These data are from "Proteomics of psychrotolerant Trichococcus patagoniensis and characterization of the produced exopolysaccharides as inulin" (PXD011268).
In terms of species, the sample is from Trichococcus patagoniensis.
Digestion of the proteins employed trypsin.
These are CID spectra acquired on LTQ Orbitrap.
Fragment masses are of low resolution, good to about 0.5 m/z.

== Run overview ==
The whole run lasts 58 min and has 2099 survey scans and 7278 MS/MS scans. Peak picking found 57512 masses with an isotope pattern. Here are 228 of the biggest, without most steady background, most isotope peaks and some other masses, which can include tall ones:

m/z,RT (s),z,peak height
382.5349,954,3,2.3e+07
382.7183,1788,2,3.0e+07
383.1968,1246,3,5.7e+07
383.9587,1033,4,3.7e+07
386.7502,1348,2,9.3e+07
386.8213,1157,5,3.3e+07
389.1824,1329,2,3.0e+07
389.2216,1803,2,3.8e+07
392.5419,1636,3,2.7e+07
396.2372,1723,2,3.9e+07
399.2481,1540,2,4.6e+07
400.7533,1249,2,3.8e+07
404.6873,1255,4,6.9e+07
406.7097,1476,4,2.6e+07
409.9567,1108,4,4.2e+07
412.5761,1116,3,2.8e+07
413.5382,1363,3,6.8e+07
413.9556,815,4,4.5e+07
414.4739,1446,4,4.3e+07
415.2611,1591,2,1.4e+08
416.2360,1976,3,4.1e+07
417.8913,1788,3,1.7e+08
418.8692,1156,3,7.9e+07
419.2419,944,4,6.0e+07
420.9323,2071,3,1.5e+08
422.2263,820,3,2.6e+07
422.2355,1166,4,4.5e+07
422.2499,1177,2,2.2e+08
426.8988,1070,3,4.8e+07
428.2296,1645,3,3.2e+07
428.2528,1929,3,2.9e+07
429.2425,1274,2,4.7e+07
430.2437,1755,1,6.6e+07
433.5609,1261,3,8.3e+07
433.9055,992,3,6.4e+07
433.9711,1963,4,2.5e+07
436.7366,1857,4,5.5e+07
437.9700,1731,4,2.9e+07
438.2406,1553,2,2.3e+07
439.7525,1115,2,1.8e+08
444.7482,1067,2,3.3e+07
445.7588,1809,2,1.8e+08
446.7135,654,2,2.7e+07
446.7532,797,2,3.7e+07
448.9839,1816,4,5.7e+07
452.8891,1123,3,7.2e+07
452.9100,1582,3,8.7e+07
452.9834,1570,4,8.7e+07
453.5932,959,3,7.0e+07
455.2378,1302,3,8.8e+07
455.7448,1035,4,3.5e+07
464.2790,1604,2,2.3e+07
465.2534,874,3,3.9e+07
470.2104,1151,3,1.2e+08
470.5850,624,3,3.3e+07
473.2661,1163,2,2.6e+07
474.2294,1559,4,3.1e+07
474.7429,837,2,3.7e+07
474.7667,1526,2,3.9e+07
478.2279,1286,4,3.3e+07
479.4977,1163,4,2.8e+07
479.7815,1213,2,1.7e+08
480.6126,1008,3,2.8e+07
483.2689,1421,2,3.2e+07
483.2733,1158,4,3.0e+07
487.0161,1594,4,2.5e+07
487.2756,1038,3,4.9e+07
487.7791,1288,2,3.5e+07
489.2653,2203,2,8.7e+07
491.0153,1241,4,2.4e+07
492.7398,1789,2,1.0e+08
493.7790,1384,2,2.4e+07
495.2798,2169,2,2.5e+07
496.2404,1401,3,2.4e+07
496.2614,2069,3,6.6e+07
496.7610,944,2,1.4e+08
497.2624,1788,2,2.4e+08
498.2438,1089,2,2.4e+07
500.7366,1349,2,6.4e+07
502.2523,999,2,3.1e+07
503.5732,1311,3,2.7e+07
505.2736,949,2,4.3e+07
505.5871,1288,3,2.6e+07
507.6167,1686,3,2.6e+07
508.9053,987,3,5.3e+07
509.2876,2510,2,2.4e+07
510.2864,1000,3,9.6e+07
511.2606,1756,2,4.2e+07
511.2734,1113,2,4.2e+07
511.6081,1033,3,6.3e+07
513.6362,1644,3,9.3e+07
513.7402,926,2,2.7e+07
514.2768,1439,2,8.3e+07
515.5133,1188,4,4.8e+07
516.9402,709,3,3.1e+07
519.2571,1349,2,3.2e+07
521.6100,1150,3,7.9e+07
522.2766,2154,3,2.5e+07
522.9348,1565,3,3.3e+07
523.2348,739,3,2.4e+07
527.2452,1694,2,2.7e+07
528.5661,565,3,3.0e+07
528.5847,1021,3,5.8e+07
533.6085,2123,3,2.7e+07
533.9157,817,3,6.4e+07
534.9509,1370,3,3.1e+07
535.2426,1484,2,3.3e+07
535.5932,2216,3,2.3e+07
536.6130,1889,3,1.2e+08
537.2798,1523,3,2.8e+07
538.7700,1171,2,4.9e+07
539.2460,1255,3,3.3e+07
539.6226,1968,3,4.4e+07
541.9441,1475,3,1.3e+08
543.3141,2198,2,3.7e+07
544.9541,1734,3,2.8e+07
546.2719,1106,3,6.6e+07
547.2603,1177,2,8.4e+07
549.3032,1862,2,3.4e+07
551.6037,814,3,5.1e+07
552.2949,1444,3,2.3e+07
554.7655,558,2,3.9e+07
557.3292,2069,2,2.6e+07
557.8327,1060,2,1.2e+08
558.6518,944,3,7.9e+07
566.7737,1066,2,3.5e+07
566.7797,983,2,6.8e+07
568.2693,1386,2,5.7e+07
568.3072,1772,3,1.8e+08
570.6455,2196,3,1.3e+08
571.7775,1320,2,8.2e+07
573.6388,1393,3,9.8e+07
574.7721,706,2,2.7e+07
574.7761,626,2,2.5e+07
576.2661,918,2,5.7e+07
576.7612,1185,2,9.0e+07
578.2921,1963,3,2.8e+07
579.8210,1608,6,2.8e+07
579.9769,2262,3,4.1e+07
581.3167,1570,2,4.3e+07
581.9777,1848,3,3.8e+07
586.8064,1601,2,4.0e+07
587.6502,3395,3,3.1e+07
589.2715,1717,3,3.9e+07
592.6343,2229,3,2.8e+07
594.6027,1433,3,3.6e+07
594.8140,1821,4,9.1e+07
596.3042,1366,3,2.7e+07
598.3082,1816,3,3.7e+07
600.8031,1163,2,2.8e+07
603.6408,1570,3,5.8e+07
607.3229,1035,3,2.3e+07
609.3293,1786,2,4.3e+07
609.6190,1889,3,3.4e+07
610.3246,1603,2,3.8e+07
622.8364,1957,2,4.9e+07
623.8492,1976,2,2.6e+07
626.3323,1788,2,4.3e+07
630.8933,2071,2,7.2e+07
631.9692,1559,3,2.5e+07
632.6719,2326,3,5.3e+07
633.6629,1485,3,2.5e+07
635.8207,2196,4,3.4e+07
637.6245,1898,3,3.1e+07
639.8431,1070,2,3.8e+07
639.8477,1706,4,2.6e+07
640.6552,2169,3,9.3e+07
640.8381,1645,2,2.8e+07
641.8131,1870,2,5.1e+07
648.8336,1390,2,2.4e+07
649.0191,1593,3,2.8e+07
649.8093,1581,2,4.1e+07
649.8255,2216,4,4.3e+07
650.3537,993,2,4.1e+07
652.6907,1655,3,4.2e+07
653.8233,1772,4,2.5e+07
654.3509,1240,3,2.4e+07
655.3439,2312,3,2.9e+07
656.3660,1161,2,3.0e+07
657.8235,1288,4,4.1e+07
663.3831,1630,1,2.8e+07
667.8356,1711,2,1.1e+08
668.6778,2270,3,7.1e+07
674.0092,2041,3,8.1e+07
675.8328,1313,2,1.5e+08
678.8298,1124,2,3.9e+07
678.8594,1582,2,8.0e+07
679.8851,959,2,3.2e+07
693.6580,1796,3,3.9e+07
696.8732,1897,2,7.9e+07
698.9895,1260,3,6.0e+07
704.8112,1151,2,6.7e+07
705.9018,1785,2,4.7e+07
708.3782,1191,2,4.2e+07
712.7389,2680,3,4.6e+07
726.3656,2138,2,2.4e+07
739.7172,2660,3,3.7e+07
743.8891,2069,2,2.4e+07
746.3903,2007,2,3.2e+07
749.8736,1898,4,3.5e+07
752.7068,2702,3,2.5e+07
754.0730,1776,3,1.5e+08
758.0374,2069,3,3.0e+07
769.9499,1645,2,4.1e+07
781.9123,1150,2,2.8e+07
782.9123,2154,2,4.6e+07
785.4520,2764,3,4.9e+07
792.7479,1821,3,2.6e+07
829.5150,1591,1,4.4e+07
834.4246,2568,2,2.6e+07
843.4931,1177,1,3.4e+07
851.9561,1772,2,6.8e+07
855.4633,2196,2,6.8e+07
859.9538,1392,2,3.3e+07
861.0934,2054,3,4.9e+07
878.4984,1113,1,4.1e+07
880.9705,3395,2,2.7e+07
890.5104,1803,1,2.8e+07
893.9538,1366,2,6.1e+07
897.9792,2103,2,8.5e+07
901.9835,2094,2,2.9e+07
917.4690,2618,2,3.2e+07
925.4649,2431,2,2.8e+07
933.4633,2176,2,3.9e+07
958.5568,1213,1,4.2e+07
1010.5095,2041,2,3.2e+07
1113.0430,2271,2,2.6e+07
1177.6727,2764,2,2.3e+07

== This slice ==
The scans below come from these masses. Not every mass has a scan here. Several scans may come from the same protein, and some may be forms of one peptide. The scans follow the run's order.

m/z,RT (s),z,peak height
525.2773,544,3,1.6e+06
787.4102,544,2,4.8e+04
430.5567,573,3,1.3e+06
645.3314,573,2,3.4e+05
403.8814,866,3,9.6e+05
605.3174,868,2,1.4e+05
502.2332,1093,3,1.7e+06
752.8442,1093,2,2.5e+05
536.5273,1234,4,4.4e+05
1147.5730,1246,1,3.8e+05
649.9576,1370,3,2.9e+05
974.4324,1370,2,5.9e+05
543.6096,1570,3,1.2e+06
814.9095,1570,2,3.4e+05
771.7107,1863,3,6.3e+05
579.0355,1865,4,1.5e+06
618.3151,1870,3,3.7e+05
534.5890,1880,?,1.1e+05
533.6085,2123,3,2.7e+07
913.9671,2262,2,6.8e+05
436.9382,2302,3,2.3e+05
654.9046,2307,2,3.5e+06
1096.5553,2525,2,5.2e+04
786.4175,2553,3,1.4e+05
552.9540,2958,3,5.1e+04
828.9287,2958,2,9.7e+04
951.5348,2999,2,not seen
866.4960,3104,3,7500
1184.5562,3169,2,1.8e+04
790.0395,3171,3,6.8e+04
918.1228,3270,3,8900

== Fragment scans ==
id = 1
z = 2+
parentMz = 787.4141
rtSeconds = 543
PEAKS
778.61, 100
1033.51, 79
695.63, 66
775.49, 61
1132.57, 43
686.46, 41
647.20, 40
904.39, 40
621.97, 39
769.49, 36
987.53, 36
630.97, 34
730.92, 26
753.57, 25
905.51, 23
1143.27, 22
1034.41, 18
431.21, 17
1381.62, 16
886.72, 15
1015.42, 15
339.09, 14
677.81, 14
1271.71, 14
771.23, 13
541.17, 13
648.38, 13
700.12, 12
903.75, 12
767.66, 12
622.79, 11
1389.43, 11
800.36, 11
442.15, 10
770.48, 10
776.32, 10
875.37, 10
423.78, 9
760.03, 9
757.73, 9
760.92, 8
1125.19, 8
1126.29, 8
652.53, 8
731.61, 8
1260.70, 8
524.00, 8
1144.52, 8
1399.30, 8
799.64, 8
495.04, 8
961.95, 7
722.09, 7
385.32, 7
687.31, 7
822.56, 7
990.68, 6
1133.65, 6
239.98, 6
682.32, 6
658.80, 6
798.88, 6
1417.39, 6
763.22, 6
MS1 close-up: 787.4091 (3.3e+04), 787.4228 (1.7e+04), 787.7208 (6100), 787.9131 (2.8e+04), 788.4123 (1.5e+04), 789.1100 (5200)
Top candidate: LAEQVEEKSEKQR, probability 0.99
Labelled peaks:
parent-18(2+): 778.61
y8: 1033.51
y11(2+): 695.63
y6: 775.49
y9: 1132.57
y11-18(2+): 686.46
y5: 647.20
y7: 904.39
y10-18(2+): 621.97
y10(2+): 630.97
y12(2+): 730.92
y7 isotope: 905.51
b10: 1143.27
y8 isotope: 1034.41
y3: 431.21
b12-18: 1381.62
y8-18: 1015.42
b11: 1271.71
b5: 541.17
y5 isotope: 648.38
y11: 1389.43
b4: 442.15
y6 isotope: 776.32
y10: 1260.70
y12-18(2+): 722.09
y9 isotope: 1133.65

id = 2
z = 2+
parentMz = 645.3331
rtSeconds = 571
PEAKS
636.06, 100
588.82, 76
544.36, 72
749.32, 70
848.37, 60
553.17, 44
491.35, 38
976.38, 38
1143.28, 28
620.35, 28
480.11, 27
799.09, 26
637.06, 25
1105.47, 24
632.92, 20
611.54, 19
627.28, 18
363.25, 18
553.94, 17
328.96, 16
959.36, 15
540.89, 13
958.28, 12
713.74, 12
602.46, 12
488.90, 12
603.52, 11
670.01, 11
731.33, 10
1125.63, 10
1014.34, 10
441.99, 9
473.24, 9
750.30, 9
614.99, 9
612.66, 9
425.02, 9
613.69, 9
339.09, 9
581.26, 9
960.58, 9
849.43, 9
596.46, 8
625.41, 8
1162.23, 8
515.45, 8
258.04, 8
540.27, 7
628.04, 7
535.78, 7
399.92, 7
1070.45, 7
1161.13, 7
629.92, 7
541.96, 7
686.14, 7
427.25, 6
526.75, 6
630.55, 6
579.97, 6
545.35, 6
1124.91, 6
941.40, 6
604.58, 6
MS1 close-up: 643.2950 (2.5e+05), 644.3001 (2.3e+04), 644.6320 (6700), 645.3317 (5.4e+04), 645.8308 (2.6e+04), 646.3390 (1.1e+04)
Compared with scan 1, this peptide measures about 284.16 Da lighter. Shared peaks include that scan's b4. Shifted by that mass: that scan's y5 to 363.25 (y3 here), y6 to 491.35 (y4 here), y7 to 620.35 (y5 here), y8 to 749.32 (y6 here), y9 to 848.37 (y7 here).
Top candidate: LAEQVEEKSEK, probability 0.99
Labelled peaks:
parent-18(2+): 636.06
y10(2+): 588.82
y9-18(2+): 544.36
y6: 749.32
y7: 848.37
y9(2+): 553.17
y4: 491.35
y8: 976.38
y5: 620.35
y9: 1105.47
y3: 363.25
y8-17: 959.36
y8(2+): 488.90
y6-18: 731.33
b10-18: 1125.63
b9: 1014.34
b4: 441.99
y4-18: 473.24
y6 isotope: 750.30
b4-17 or y7(2+): 425.02
y7 isotope: 849.43
y2-18: 258.04

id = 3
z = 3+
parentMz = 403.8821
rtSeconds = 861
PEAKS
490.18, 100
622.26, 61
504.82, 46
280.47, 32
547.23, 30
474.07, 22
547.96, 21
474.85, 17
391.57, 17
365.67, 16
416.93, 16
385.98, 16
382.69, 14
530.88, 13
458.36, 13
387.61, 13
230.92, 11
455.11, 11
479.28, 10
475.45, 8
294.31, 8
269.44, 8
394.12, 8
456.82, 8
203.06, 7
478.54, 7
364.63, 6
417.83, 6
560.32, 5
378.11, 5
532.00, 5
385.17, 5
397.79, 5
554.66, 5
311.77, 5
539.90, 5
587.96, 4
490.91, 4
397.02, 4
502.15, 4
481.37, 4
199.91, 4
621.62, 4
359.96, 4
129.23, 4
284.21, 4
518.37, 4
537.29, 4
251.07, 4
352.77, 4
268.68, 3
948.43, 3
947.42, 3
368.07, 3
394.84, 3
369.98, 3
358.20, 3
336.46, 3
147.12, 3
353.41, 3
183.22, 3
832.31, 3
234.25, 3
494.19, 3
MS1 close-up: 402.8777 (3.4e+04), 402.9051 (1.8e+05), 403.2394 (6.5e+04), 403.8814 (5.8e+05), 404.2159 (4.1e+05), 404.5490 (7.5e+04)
Top candidate: TEM(ox)PLPQHIK, probability 0.99
Labelled peaks:
y8(2+): 490.18
y5: 622.26
y7(2+): 416.93
b2: 230.92
b8(2+): 475.45
b5(2+): 294.31
a2: 203.06
b3: 378.11
y9(2+): 554.66
y5(2+): 311.77
y3: 397.02
y6(2+): 368.07
y1: 147.12
y7: 832.31

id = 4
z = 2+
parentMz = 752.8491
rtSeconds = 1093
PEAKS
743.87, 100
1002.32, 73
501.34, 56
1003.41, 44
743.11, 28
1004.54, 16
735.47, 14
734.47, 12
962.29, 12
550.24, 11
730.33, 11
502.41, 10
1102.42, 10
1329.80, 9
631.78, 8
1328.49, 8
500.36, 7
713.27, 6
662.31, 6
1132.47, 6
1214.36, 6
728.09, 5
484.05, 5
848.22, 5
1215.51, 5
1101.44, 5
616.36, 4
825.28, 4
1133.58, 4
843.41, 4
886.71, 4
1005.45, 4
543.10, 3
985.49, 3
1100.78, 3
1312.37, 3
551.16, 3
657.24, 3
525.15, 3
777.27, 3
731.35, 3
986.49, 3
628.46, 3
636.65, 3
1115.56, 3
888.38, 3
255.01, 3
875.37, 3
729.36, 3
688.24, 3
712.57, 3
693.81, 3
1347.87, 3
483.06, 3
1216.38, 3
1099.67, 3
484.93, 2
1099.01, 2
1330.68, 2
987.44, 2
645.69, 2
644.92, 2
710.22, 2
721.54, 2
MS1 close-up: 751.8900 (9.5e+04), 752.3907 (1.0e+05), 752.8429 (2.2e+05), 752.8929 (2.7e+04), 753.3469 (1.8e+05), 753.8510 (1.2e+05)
Top candidate: ELYHNADMVQER, probability 0.99
Labelled peaks:
parent-18(2+): 743.87
y8: 962.29
y9(2+): 550.24
y10(2+): 631.78
y5: 662.31
b6: 728.09
y7: 848.22
b7-18: 825.28
b7: 843.41
b4: 543.10
b11-18: 1312.37
b5: 657.24
b4-18: 525.15
y6: 777.27
y11(2+): 688.24
b6-18: 710.22

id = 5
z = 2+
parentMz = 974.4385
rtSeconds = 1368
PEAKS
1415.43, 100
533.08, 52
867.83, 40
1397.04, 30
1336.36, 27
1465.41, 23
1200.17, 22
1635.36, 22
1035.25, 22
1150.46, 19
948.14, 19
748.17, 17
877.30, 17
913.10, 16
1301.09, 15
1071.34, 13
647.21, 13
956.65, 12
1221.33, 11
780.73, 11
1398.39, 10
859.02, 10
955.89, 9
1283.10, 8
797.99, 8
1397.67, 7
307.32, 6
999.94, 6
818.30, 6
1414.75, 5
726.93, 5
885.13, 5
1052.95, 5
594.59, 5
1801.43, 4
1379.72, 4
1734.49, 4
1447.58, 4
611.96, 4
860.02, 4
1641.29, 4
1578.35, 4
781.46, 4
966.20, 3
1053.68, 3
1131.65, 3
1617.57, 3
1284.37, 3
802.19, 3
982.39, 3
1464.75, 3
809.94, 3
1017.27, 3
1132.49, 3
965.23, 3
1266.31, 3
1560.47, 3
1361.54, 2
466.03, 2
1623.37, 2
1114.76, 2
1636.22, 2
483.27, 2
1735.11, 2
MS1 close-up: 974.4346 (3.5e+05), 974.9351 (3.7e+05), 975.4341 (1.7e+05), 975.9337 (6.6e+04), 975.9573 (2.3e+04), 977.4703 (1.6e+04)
Top candidate: NVVGLEDADSAETNPEC(cam)K, probability 0.99
Labelled peaks:
b14: 1415.43
y4: 533.08
y16(2+): 867.83
y12: 1336.36
y13: 1465.41
b12: 1200.17
y15: 1635.36
y9: 1035.25
y10: 1150.46
y8: 948.14
y6: 748.17
y7: 877.30
b9: 913.10
b11: 1071.34
y5: 647.21
y11: 1221.33
y14-18(2+): 780.73
b14-17: 1398.39
y16-18(2+) or y7-18: 859.02
y15(2+): 818.30
b17: 1801.43
y16: 1734.49
y13-18: 1447.58
y14: 1578.35
y15-18: 1617.57
b13-17: 1284.37
b10-18: 982.39
y9-18: 1017.27
parent-18(2+): 965.23
y14-18: 1560.47
b5-17: 466.03
y15 isotope: 1636.22
b5: 483.27

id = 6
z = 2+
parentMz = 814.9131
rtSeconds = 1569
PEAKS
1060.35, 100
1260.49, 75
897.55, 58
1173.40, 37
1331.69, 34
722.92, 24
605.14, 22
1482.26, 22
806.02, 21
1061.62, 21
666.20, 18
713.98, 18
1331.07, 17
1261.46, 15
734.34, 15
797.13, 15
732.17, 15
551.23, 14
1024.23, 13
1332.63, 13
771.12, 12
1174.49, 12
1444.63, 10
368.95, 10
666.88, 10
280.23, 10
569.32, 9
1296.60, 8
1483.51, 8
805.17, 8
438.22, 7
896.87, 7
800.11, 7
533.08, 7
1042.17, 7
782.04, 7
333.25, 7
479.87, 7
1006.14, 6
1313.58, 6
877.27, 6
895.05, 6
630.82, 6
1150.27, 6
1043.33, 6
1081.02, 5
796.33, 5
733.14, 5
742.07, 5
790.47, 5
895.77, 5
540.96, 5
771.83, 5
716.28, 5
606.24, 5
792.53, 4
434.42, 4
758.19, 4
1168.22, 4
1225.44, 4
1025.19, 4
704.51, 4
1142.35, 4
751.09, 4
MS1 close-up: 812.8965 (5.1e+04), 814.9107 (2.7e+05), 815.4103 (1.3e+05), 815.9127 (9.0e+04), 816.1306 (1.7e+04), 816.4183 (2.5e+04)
Top candidate: SPIASLYYEGSKGEK, probability 0.99
Labelled peaks:
y9: 1060.35
y11: 1260.49
y8: 897.55
y10: 1173.40
y12: 1331.69
y13(2+): 722.92
y6: 605.14
parent-18(2+): 806.02
y12(2+): 666.20
y13-18(2+) or b7-18: 713.98
y11 isotope: 1261.46
y7: 734.34
b7: 732.17
b6-18: 551.23
b9: 1024.23
y12 isotope: 1332.63
y14(2+): 771.12
y10 isotope: 1174.49
y13: 1444.63
b4: 368.95
b3-18: 280.23
b6: 569.32
b12: 1296.60
b5-18: 438.22
y3: 333.25
y12-18: 1313.58
b8-18: 877.27
y11(2+): 630.82
b11-18: 1150.27
b7 isotope: 733.14
y7-18: 716.28
y6 isotope: 606.24
b11: 1168.22
b9 isotope: 1025.19

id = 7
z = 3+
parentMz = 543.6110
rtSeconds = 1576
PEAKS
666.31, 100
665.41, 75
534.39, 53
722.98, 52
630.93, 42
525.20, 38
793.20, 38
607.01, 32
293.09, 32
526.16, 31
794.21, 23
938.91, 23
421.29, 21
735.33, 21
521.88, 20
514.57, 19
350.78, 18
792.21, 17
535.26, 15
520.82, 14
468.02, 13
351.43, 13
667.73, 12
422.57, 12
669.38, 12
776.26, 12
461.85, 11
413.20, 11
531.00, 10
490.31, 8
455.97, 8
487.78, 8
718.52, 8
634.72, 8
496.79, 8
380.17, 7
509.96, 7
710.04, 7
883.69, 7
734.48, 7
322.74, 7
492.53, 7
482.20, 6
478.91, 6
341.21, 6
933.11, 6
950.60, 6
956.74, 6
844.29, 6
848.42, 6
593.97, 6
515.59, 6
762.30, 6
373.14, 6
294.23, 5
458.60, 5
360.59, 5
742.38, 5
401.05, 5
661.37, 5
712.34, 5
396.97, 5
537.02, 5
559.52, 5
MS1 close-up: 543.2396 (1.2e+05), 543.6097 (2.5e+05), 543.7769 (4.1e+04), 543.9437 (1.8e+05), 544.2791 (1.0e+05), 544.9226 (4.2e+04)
Same neutral mass as scan 6, in a different charge state and at about the same time. The peaks in common include scan 6's y7, y11(2+), y12(2+) and y13(2+).
Top candidate: SPIASLYYEGSKGEK, probability 0.90
Labelled peaks:
y12(2+): 666.31
y13(2+): 722.98
y11(2+): 630.93
y9-18(2+): 521.88
y9(2+): 531.00
y7: 734.48

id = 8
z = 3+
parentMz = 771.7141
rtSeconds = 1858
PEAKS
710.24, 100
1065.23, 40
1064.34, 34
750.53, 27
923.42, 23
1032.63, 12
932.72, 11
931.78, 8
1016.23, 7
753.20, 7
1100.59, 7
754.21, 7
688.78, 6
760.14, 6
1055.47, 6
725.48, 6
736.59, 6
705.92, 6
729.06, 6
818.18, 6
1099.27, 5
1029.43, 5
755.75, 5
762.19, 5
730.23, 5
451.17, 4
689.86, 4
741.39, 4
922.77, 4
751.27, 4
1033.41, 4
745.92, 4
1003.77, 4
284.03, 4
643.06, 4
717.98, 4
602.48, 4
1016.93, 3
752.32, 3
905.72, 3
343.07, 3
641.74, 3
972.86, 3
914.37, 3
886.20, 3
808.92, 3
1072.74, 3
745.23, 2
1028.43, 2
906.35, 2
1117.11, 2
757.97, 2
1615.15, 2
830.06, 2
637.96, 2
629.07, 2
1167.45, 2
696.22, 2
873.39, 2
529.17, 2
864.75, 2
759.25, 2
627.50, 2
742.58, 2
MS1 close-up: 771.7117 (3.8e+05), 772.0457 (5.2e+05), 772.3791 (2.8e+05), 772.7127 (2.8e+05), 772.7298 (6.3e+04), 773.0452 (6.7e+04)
Top candidate: GKPWVEKEM(ox)IAM(ox)SDLDLYR, probability 0.99
Labelled peaks:
y17(3+): 710.24
y17(2+): 1064.34
b16(2+): 931.78
y16(2+): 1016.23
b14(2+): 818.18
y8: 1028.43
y14(2+): 873.39

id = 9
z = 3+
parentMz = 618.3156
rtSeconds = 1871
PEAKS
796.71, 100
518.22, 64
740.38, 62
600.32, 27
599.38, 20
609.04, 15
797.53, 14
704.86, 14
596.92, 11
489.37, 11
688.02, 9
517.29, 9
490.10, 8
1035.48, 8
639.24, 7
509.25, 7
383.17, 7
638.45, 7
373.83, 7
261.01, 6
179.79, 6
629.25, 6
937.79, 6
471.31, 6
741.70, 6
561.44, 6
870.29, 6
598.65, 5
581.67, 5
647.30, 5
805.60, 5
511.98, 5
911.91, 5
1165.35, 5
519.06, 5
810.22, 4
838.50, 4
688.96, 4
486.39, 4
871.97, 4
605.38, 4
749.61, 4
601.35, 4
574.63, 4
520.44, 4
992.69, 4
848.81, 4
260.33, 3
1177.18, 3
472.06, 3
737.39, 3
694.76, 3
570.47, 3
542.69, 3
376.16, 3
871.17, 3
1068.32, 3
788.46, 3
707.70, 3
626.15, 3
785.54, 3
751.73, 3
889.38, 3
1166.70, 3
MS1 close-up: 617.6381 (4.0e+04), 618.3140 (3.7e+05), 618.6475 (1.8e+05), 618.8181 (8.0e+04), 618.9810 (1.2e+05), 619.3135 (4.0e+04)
Top candidate: LM(ox)IADQPMSYGVDLKR, probability 0.99
Labelled peaks:
y14(2+): 796.71
y13(2+): 740.38
y12(2+): 704.86
b6: 688.02
b2: 261.01
y15(2+): 870.29
y11(2+): 647.30
y10: 1165.35
b6 isotope: 688.96
y9: 1068.32

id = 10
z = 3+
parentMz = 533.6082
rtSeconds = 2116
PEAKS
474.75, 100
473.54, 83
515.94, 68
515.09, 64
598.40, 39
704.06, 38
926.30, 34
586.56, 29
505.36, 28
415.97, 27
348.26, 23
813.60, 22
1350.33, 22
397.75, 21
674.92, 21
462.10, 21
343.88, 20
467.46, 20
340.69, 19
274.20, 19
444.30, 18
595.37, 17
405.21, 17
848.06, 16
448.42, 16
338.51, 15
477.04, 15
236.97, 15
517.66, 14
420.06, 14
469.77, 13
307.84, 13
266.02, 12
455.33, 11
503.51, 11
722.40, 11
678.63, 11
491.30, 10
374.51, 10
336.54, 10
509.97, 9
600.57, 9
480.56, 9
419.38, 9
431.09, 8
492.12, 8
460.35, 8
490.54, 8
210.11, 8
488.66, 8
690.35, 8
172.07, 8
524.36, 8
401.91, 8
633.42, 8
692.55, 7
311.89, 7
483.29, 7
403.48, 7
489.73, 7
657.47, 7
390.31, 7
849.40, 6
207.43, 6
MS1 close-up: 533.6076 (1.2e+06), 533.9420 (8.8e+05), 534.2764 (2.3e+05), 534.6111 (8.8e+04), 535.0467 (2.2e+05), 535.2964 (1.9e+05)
Top candidate: no peptide assigned

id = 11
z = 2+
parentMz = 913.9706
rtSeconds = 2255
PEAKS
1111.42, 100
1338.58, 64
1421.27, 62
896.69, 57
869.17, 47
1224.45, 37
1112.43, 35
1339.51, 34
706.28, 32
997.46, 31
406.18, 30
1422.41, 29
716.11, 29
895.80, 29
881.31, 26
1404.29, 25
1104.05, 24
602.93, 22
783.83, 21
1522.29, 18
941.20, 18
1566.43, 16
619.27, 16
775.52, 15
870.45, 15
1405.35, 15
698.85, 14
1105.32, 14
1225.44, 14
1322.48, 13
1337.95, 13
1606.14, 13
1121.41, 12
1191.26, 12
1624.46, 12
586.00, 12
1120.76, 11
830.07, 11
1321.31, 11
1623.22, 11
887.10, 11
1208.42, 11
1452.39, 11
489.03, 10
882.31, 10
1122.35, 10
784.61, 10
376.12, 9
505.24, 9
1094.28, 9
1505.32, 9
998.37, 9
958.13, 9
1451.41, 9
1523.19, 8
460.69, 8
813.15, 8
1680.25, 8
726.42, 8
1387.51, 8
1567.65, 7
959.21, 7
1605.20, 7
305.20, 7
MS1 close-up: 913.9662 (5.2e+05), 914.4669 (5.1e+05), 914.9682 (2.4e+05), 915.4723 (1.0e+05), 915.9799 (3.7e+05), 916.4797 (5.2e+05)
Top candidate: FIDINLNQYSNVTTGK, probability 0.99
Labelled peaks:
y10: 1111.42
y12: 1338.58
b12: 1421.27
y8: 869.17
y11: 1224.45
y10 isotope: 1112.43
y12 isotope: 1339.51
y7: 706.28
y9: 997.46
y4: 406.18
b12 isotope: 1422.41
b6: 716.11
b5: 602.93
y14(2+): 783.83
b8-17: 941.20
y14: 1566.43
y6: 619.27
y11 isotope: 1225.44
b11: 1322.48
b9: 1121.41
b10-17: 1191.26
b5-17: 586.00
b7: 830.07
b10: 1208.42
b4: 489.03
b9 isotope: 1122.35
b3: 376.12
y5: 505.24
y10-17: 1094.28
y9 isotope: 998.37
y13: 1451.41
b7-17: 813.15
y13(2+): 726.42
y3: 305.20

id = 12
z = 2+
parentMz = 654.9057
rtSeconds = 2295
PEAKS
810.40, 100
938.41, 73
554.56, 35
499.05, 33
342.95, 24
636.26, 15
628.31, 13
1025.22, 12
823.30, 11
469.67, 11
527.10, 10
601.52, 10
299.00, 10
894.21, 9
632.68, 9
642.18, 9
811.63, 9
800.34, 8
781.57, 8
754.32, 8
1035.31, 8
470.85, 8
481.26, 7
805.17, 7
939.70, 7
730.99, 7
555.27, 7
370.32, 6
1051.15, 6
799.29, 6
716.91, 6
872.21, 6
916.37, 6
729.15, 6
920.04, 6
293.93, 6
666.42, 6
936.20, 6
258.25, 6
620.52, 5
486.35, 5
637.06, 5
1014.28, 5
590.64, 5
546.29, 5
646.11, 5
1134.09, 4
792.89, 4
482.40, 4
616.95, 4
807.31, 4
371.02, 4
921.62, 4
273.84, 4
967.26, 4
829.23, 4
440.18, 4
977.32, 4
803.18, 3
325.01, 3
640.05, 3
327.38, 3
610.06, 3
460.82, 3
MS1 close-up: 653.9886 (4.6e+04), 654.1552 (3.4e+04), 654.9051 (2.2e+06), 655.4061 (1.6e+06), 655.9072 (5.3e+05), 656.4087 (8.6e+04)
Top candidate: SLGIQPNILVVR, probability 0.99
Labelled peaks:
y7: 810.40
y8: 938.41
y10(2+): 554.56
b5: 499.05
b8: 823.30
y8(2+): 469.67
b5-18: 481.26
y4: 486.35
b4: 371.02

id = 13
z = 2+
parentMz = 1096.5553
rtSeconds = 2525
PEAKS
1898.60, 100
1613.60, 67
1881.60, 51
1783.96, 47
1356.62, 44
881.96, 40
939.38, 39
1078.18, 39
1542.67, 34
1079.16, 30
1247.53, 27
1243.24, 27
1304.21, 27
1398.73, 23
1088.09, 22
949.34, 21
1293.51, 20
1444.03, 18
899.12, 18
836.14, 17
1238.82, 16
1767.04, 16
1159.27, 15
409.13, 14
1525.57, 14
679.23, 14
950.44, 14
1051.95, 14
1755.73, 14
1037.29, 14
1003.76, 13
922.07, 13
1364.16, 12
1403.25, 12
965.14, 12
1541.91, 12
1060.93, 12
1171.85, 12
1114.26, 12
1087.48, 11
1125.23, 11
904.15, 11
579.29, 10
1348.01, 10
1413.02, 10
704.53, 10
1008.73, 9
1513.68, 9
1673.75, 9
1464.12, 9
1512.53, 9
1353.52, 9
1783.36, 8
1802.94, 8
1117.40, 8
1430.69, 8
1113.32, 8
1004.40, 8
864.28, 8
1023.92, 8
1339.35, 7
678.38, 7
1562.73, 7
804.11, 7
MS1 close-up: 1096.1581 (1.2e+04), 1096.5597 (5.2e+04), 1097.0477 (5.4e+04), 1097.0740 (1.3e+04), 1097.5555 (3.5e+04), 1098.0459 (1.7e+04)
Top candidate: NAEDAERISQELSVAGIDFK, probability 0.99
Labelled peaks:
b18: 1898.60
b15: 1613.60
b17: 1783.96
b12: 1356.62
y16(2+): 881.96
y17(2+): 939.38
y10: 1078.18
b14: 1542.67
y10 isotope: 1079.16
b11: 1243.24
y9: 949.34
y12: 1293.51
b8: 899.12
y8: 836.14
y3: 409.13
b14-17: 1525.57
y9 isotope: 950.44
a17: 1755.73
y18(2+): 1003.76
b10: 1114.26
parent-18(2+): 1087.48
y5: 579.29
y15-18: 1673.75
b19(2+): 1023.92
b12-17: 1339.35
y14: 1562.73

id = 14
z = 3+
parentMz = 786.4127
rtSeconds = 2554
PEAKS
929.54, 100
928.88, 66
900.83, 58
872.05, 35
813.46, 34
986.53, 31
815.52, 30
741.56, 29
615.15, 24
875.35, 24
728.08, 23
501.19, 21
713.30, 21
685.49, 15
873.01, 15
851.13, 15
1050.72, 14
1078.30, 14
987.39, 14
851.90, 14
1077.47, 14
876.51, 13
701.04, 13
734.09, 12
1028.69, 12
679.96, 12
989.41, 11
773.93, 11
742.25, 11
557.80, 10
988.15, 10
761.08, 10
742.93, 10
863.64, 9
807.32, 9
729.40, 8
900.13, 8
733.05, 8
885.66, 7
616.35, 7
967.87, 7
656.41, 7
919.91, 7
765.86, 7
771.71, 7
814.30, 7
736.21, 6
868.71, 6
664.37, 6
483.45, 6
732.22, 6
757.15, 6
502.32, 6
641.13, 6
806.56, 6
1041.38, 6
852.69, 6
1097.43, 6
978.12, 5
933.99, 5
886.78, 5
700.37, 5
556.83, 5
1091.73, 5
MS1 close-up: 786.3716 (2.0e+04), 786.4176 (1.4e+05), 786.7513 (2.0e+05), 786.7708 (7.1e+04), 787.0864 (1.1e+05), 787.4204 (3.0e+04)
Top candidate: no peptide assigned

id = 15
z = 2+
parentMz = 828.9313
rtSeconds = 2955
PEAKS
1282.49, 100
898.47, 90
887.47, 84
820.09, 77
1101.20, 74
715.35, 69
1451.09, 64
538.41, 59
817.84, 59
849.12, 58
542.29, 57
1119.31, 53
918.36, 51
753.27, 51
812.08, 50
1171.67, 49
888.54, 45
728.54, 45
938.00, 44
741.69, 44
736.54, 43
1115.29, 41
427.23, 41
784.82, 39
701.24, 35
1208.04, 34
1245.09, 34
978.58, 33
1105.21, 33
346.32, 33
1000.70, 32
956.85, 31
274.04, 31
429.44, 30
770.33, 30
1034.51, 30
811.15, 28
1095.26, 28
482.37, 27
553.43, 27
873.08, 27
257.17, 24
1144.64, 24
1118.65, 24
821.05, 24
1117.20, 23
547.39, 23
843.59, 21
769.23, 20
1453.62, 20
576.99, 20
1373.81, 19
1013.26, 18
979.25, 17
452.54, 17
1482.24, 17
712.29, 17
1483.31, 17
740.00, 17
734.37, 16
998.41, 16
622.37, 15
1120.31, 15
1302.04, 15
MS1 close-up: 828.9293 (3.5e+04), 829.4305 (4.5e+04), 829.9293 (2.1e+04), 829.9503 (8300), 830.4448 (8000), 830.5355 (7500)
Top candidate: SVLLEDLDAYYSLR, probability 0.99
Labelled peaks:
b11: 1282.49
y7: 887.47
parent-18(2+): 820.09
y4: 538.41
b5: 542.29
b10: 1119.31
y7 isotope: 888.54
y9: 1115.29
y5: 701.24
y8: 1000.70
b7: 770.33
y12-17: 1453.62
b10 isotope: 1120.31

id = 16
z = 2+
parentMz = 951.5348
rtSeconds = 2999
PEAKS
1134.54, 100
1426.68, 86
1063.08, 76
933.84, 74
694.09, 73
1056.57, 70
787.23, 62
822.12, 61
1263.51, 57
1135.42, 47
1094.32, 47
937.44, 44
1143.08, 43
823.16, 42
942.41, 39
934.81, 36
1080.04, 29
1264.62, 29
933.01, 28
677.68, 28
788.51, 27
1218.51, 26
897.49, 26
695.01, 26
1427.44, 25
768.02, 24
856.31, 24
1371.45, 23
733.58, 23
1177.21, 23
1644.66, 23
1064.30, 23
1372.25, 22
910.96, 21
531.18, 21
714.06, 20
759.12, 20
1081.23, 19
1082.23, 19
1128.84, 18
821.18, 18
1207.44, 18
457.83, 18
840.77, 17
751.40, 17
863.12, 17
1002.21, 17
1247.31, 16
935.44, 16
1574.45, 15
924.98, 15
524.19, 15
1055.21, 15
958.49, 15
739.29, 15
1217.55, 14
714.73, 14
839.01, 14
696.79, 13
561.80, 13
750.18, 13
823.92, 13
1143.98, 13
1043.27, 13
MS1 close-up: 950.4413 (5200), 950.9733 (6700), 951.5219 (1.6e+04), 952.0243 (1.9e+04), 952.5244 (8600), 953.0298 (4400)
Top candidate: GSLAFYEALQKYGTLLK, probability 0.90
Labelled peaks:
y10: 1134.54
y12: 1426.68
y6: 694.09
y13(2+): 787.23
y7: 822.12
y11: 1263.51
y10 isotope: 1135.42
parent-18(2+): 942.41
y11 isotope: 1264.62
y6 isotope: 695.01
b7: 768.02
b12: 1371.45
y14: 1644.66
y5: 531.18
b8-18: 821.18
b8: 839.01
b7-18: 750.18

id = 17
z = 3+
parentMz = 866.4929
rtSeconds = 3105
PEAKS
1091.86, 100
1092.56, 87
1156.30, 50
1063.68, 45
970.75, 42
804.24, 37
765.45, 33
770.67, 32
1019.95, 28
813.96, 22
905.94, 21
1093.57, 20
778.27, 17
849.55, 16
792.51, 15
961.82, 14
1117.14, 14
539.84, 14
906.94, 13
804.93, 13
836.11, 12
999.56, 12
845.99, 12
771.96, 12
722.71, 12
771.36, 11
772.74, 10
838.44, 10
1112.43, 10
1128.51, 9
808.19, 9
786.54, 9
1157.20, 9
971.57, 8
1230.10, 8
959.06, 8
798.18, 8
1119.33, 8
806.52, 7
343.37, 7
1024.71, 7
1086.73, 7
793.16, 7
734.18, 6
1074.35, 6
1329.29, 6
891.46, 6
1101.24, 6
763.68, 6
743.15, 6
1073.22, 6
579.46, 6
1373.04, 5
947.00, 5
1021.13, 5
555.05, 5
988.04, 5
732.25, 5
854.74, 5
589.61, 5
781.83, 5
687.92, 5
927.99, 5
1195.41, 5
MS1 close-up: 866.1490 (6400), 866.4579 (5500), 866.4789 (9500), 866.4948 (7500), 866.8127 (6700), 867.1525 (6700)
Top candidate: no peptide assigned

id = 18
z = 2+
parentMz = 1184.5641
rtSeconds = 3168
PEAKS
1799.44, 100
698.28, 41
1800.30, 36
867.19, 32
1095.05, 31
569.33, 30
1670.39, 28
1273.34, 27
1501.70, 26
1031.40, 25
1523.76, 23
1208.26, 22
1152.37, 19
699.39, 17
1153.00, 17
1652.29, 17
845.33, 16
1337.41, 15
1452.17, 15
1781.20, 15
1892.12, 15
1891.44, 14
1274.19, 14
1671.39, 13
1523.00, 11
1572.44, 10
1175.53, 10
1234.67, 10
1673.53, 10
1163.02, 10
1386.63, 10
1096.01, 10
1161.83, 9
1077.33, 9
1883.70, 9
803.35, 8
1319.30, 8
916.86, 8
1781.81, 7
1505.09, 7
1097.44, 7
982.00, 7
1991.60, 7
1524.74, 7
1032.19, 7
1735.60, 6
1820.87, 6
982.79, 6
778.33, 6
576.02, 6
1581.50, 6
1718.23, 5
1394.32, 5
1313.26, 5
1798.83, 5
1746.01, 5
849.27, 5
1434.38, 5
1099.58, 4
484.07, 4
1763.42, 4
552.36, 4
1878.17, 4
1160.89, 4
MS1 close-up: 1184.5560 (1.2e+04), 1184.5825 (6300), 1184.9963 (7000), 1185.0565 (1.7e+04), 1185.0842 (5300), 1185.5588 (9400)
Top candidate: AM(ox)EEAM(ox)TADILEDAFEPIIAR, probability 0.99
Labelled peaks:
b16: 1799.44
y6: 698.28
b16 isotope: 1800.30
b8: 867.19
b10: 1095.05
y5: 569.33
b15: 1670.39
y11: 1273.34
y13: 1501.70
y9: 1031.40
b11: 1208.26
y6 isotope: 699.39
y7: 845.33
b12: 1337.41
y11 isotope: 1274.19
b15 isotope: 1671.39
y14: 1572.44
parent-18(2+): 1175.53
y15: 1673.53
y12: 1386.63
b10 isotope: 1096.01
b10-18: 1077.33
b12-18: 1319.30
b9: 982.00
b18-18: 1991.60
y16: 1820.87
b8-18: 849.27
b13-18: 1434.38
y5-17: 552.36

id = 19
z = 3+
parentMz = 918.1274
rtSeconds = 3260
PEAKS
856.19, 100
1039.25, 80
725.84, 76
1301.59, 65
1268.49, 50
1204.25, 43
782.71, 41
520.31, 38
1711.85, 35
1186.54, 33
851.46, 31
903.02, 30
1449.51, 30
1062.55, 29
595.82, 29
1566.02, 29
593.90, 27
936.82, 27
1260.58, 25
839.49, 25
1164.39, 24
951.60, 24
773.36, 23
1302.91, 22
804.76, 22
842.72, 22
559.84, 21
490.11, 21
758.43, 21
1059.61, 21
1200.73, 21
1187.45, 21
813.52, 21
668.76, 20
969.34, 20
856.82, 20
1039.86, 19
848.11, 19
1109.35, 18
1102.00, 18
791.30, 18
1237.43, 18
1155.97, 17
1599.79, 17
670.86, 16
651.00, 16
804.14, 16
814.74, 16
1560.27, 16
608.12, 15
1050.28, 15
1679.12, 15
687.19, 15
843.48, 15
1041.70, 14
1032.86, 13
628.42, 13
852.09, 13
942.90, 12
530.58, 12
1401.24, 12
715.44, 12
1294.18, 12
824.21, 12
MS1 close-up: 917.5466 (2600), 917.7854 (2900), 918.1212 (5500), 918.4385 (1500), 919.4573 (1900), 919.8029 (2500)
Top candidate: none found

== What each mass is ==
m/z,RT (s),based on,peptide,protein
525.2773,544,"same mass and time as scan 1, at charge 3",LAEQVEEKSEKQR,DNA helicase-2/ATP-dependent DNA helicase PcrA (A0A2T5IHK1)
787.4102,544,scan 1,LAEQVEEKSEKQR,DNA helicase-2/ATP-dependent DNA helicase PcrA (A0A2T5IHK1)
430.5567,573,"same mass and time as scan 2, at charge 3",LAEQVEEKSEK,DNA helicase-2/ATP-dependent DNA helicase PcrA (A0A2T5IHK1)
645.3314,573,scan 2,LAEQVEEKSEK,DNA helicase-2/ATP-dependent DNA helicase PcrA (A0A2T5IHK1)
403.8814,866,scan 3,TEM(ox)PLPQHIK,pyrG
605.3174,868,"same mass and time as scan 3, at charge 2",TEM(ox)PLPQHIK,pyrG
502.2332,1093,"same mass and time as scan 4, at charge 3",ELYHNADMVQER,pyrG
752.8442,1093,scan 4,ELYHNADMVQER,pyrG
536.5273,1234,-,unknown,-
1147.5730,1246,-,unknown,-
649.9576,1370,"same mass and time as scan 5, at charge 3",NVVGLEDADSAETNPEC(cam)K,pyrG
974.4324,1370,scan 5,NVVGLEDADSAETNPEC(cam)K,pyrG
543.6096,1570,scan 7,SPIASLYYEGSKGEK,DNA helicase-2/ATP-dependent DNA helicase PcrA (A0A2T5IHK1)
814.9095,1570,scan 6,SPIASLYYEGSKGEK,DNA helicase-2/ATP-dependent DNA helicase PcrA (A0A2T5IHK1)
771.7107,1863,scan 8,GKPWVEKEM(ox)IAM(ox)SDLDLYR,DNA helicase-2/ATP-dependent DNA helicase PcrA (A0A2T5IHK1)
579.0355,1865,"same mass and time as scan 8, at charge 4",GKPWVEKEM(ox)IAM(ox)SDLDLYR,DNA helicase-2/ATP-dependent DNA helicase PcrA (A0A2T5IHK1)
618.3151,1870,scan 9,LM(ox)IADQPMSYGVDLKR,DNA helicase-2/ATP-dependent DNA helicase PcrA (A0A2T5IHK1)
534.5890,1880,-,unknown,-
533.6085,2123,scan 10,unknown,-
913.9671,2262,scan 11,FIDINLNQYSNVTTGK,pyrG
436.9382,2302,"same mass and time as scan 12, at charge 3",SLGIQPNILVVR,pyrG
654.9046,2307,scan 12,SLGIQPNILVVR,pyrG
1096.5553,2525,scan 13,NAEDAERISQELSVAGIDFK,DNA helicase-2/ATP-dependent DNA helicase PcrA (A0A2T5IHK1)
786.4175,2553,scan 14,unknown,-
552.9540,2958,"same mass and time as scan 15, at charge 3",SVLLEDLDAYYSLR,DNA helicase-2/ATP-dependent DNA helicase PcrA (A0A2T5IHK1)
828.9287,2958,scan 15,SVLLEDLDAYYSLR,DNA helicase-2/ATP-dependent DNA helicase PcrA (A0A2T5IHK1)
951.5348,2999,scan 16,GSLAFYEALQKYGTLLK,DNA helicase-2/ATP-dependent DNA helicase PcrA (A0A2T5IHK1)
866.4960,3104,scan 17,unknown,-
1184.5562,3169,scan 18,AM(ox)EEAM(ox)TADILEDAFEPIIAR,DNA helicase-2/ATP-dependent DNA helicase PcrA (A0A2T5IHK1)
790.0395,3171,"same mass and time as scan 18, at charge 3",AM(ox)EEAM(ox)TADILEDAFEPIIAR,DNA helicase-2/ATP-dependent DNA helicase PcrA (A0A2T5IHK1)
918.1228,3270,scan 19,unknown,-

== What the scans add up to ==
- Scans 1, 2, 6, 7, 8, 9, 13, 15, 16 and 18: 9 peptides of DNA helicase-2/ATP-dependent DNA helicase PcrA (C8U37_11446, A0A2T5IHK1). These scans cover residues 26-38, 131-145, 148-163, 315-331, 390-408, 418-438, 489-502 and 645-664 of its 747 residues.
- Scans 3, 4, 5, 11 and 12: 5 peptides of CTP synthase (pyrG, A0A2T5IF39). These scans cover residues 78-93, 201-222, 395-412 and 449-460 of its 535 residues.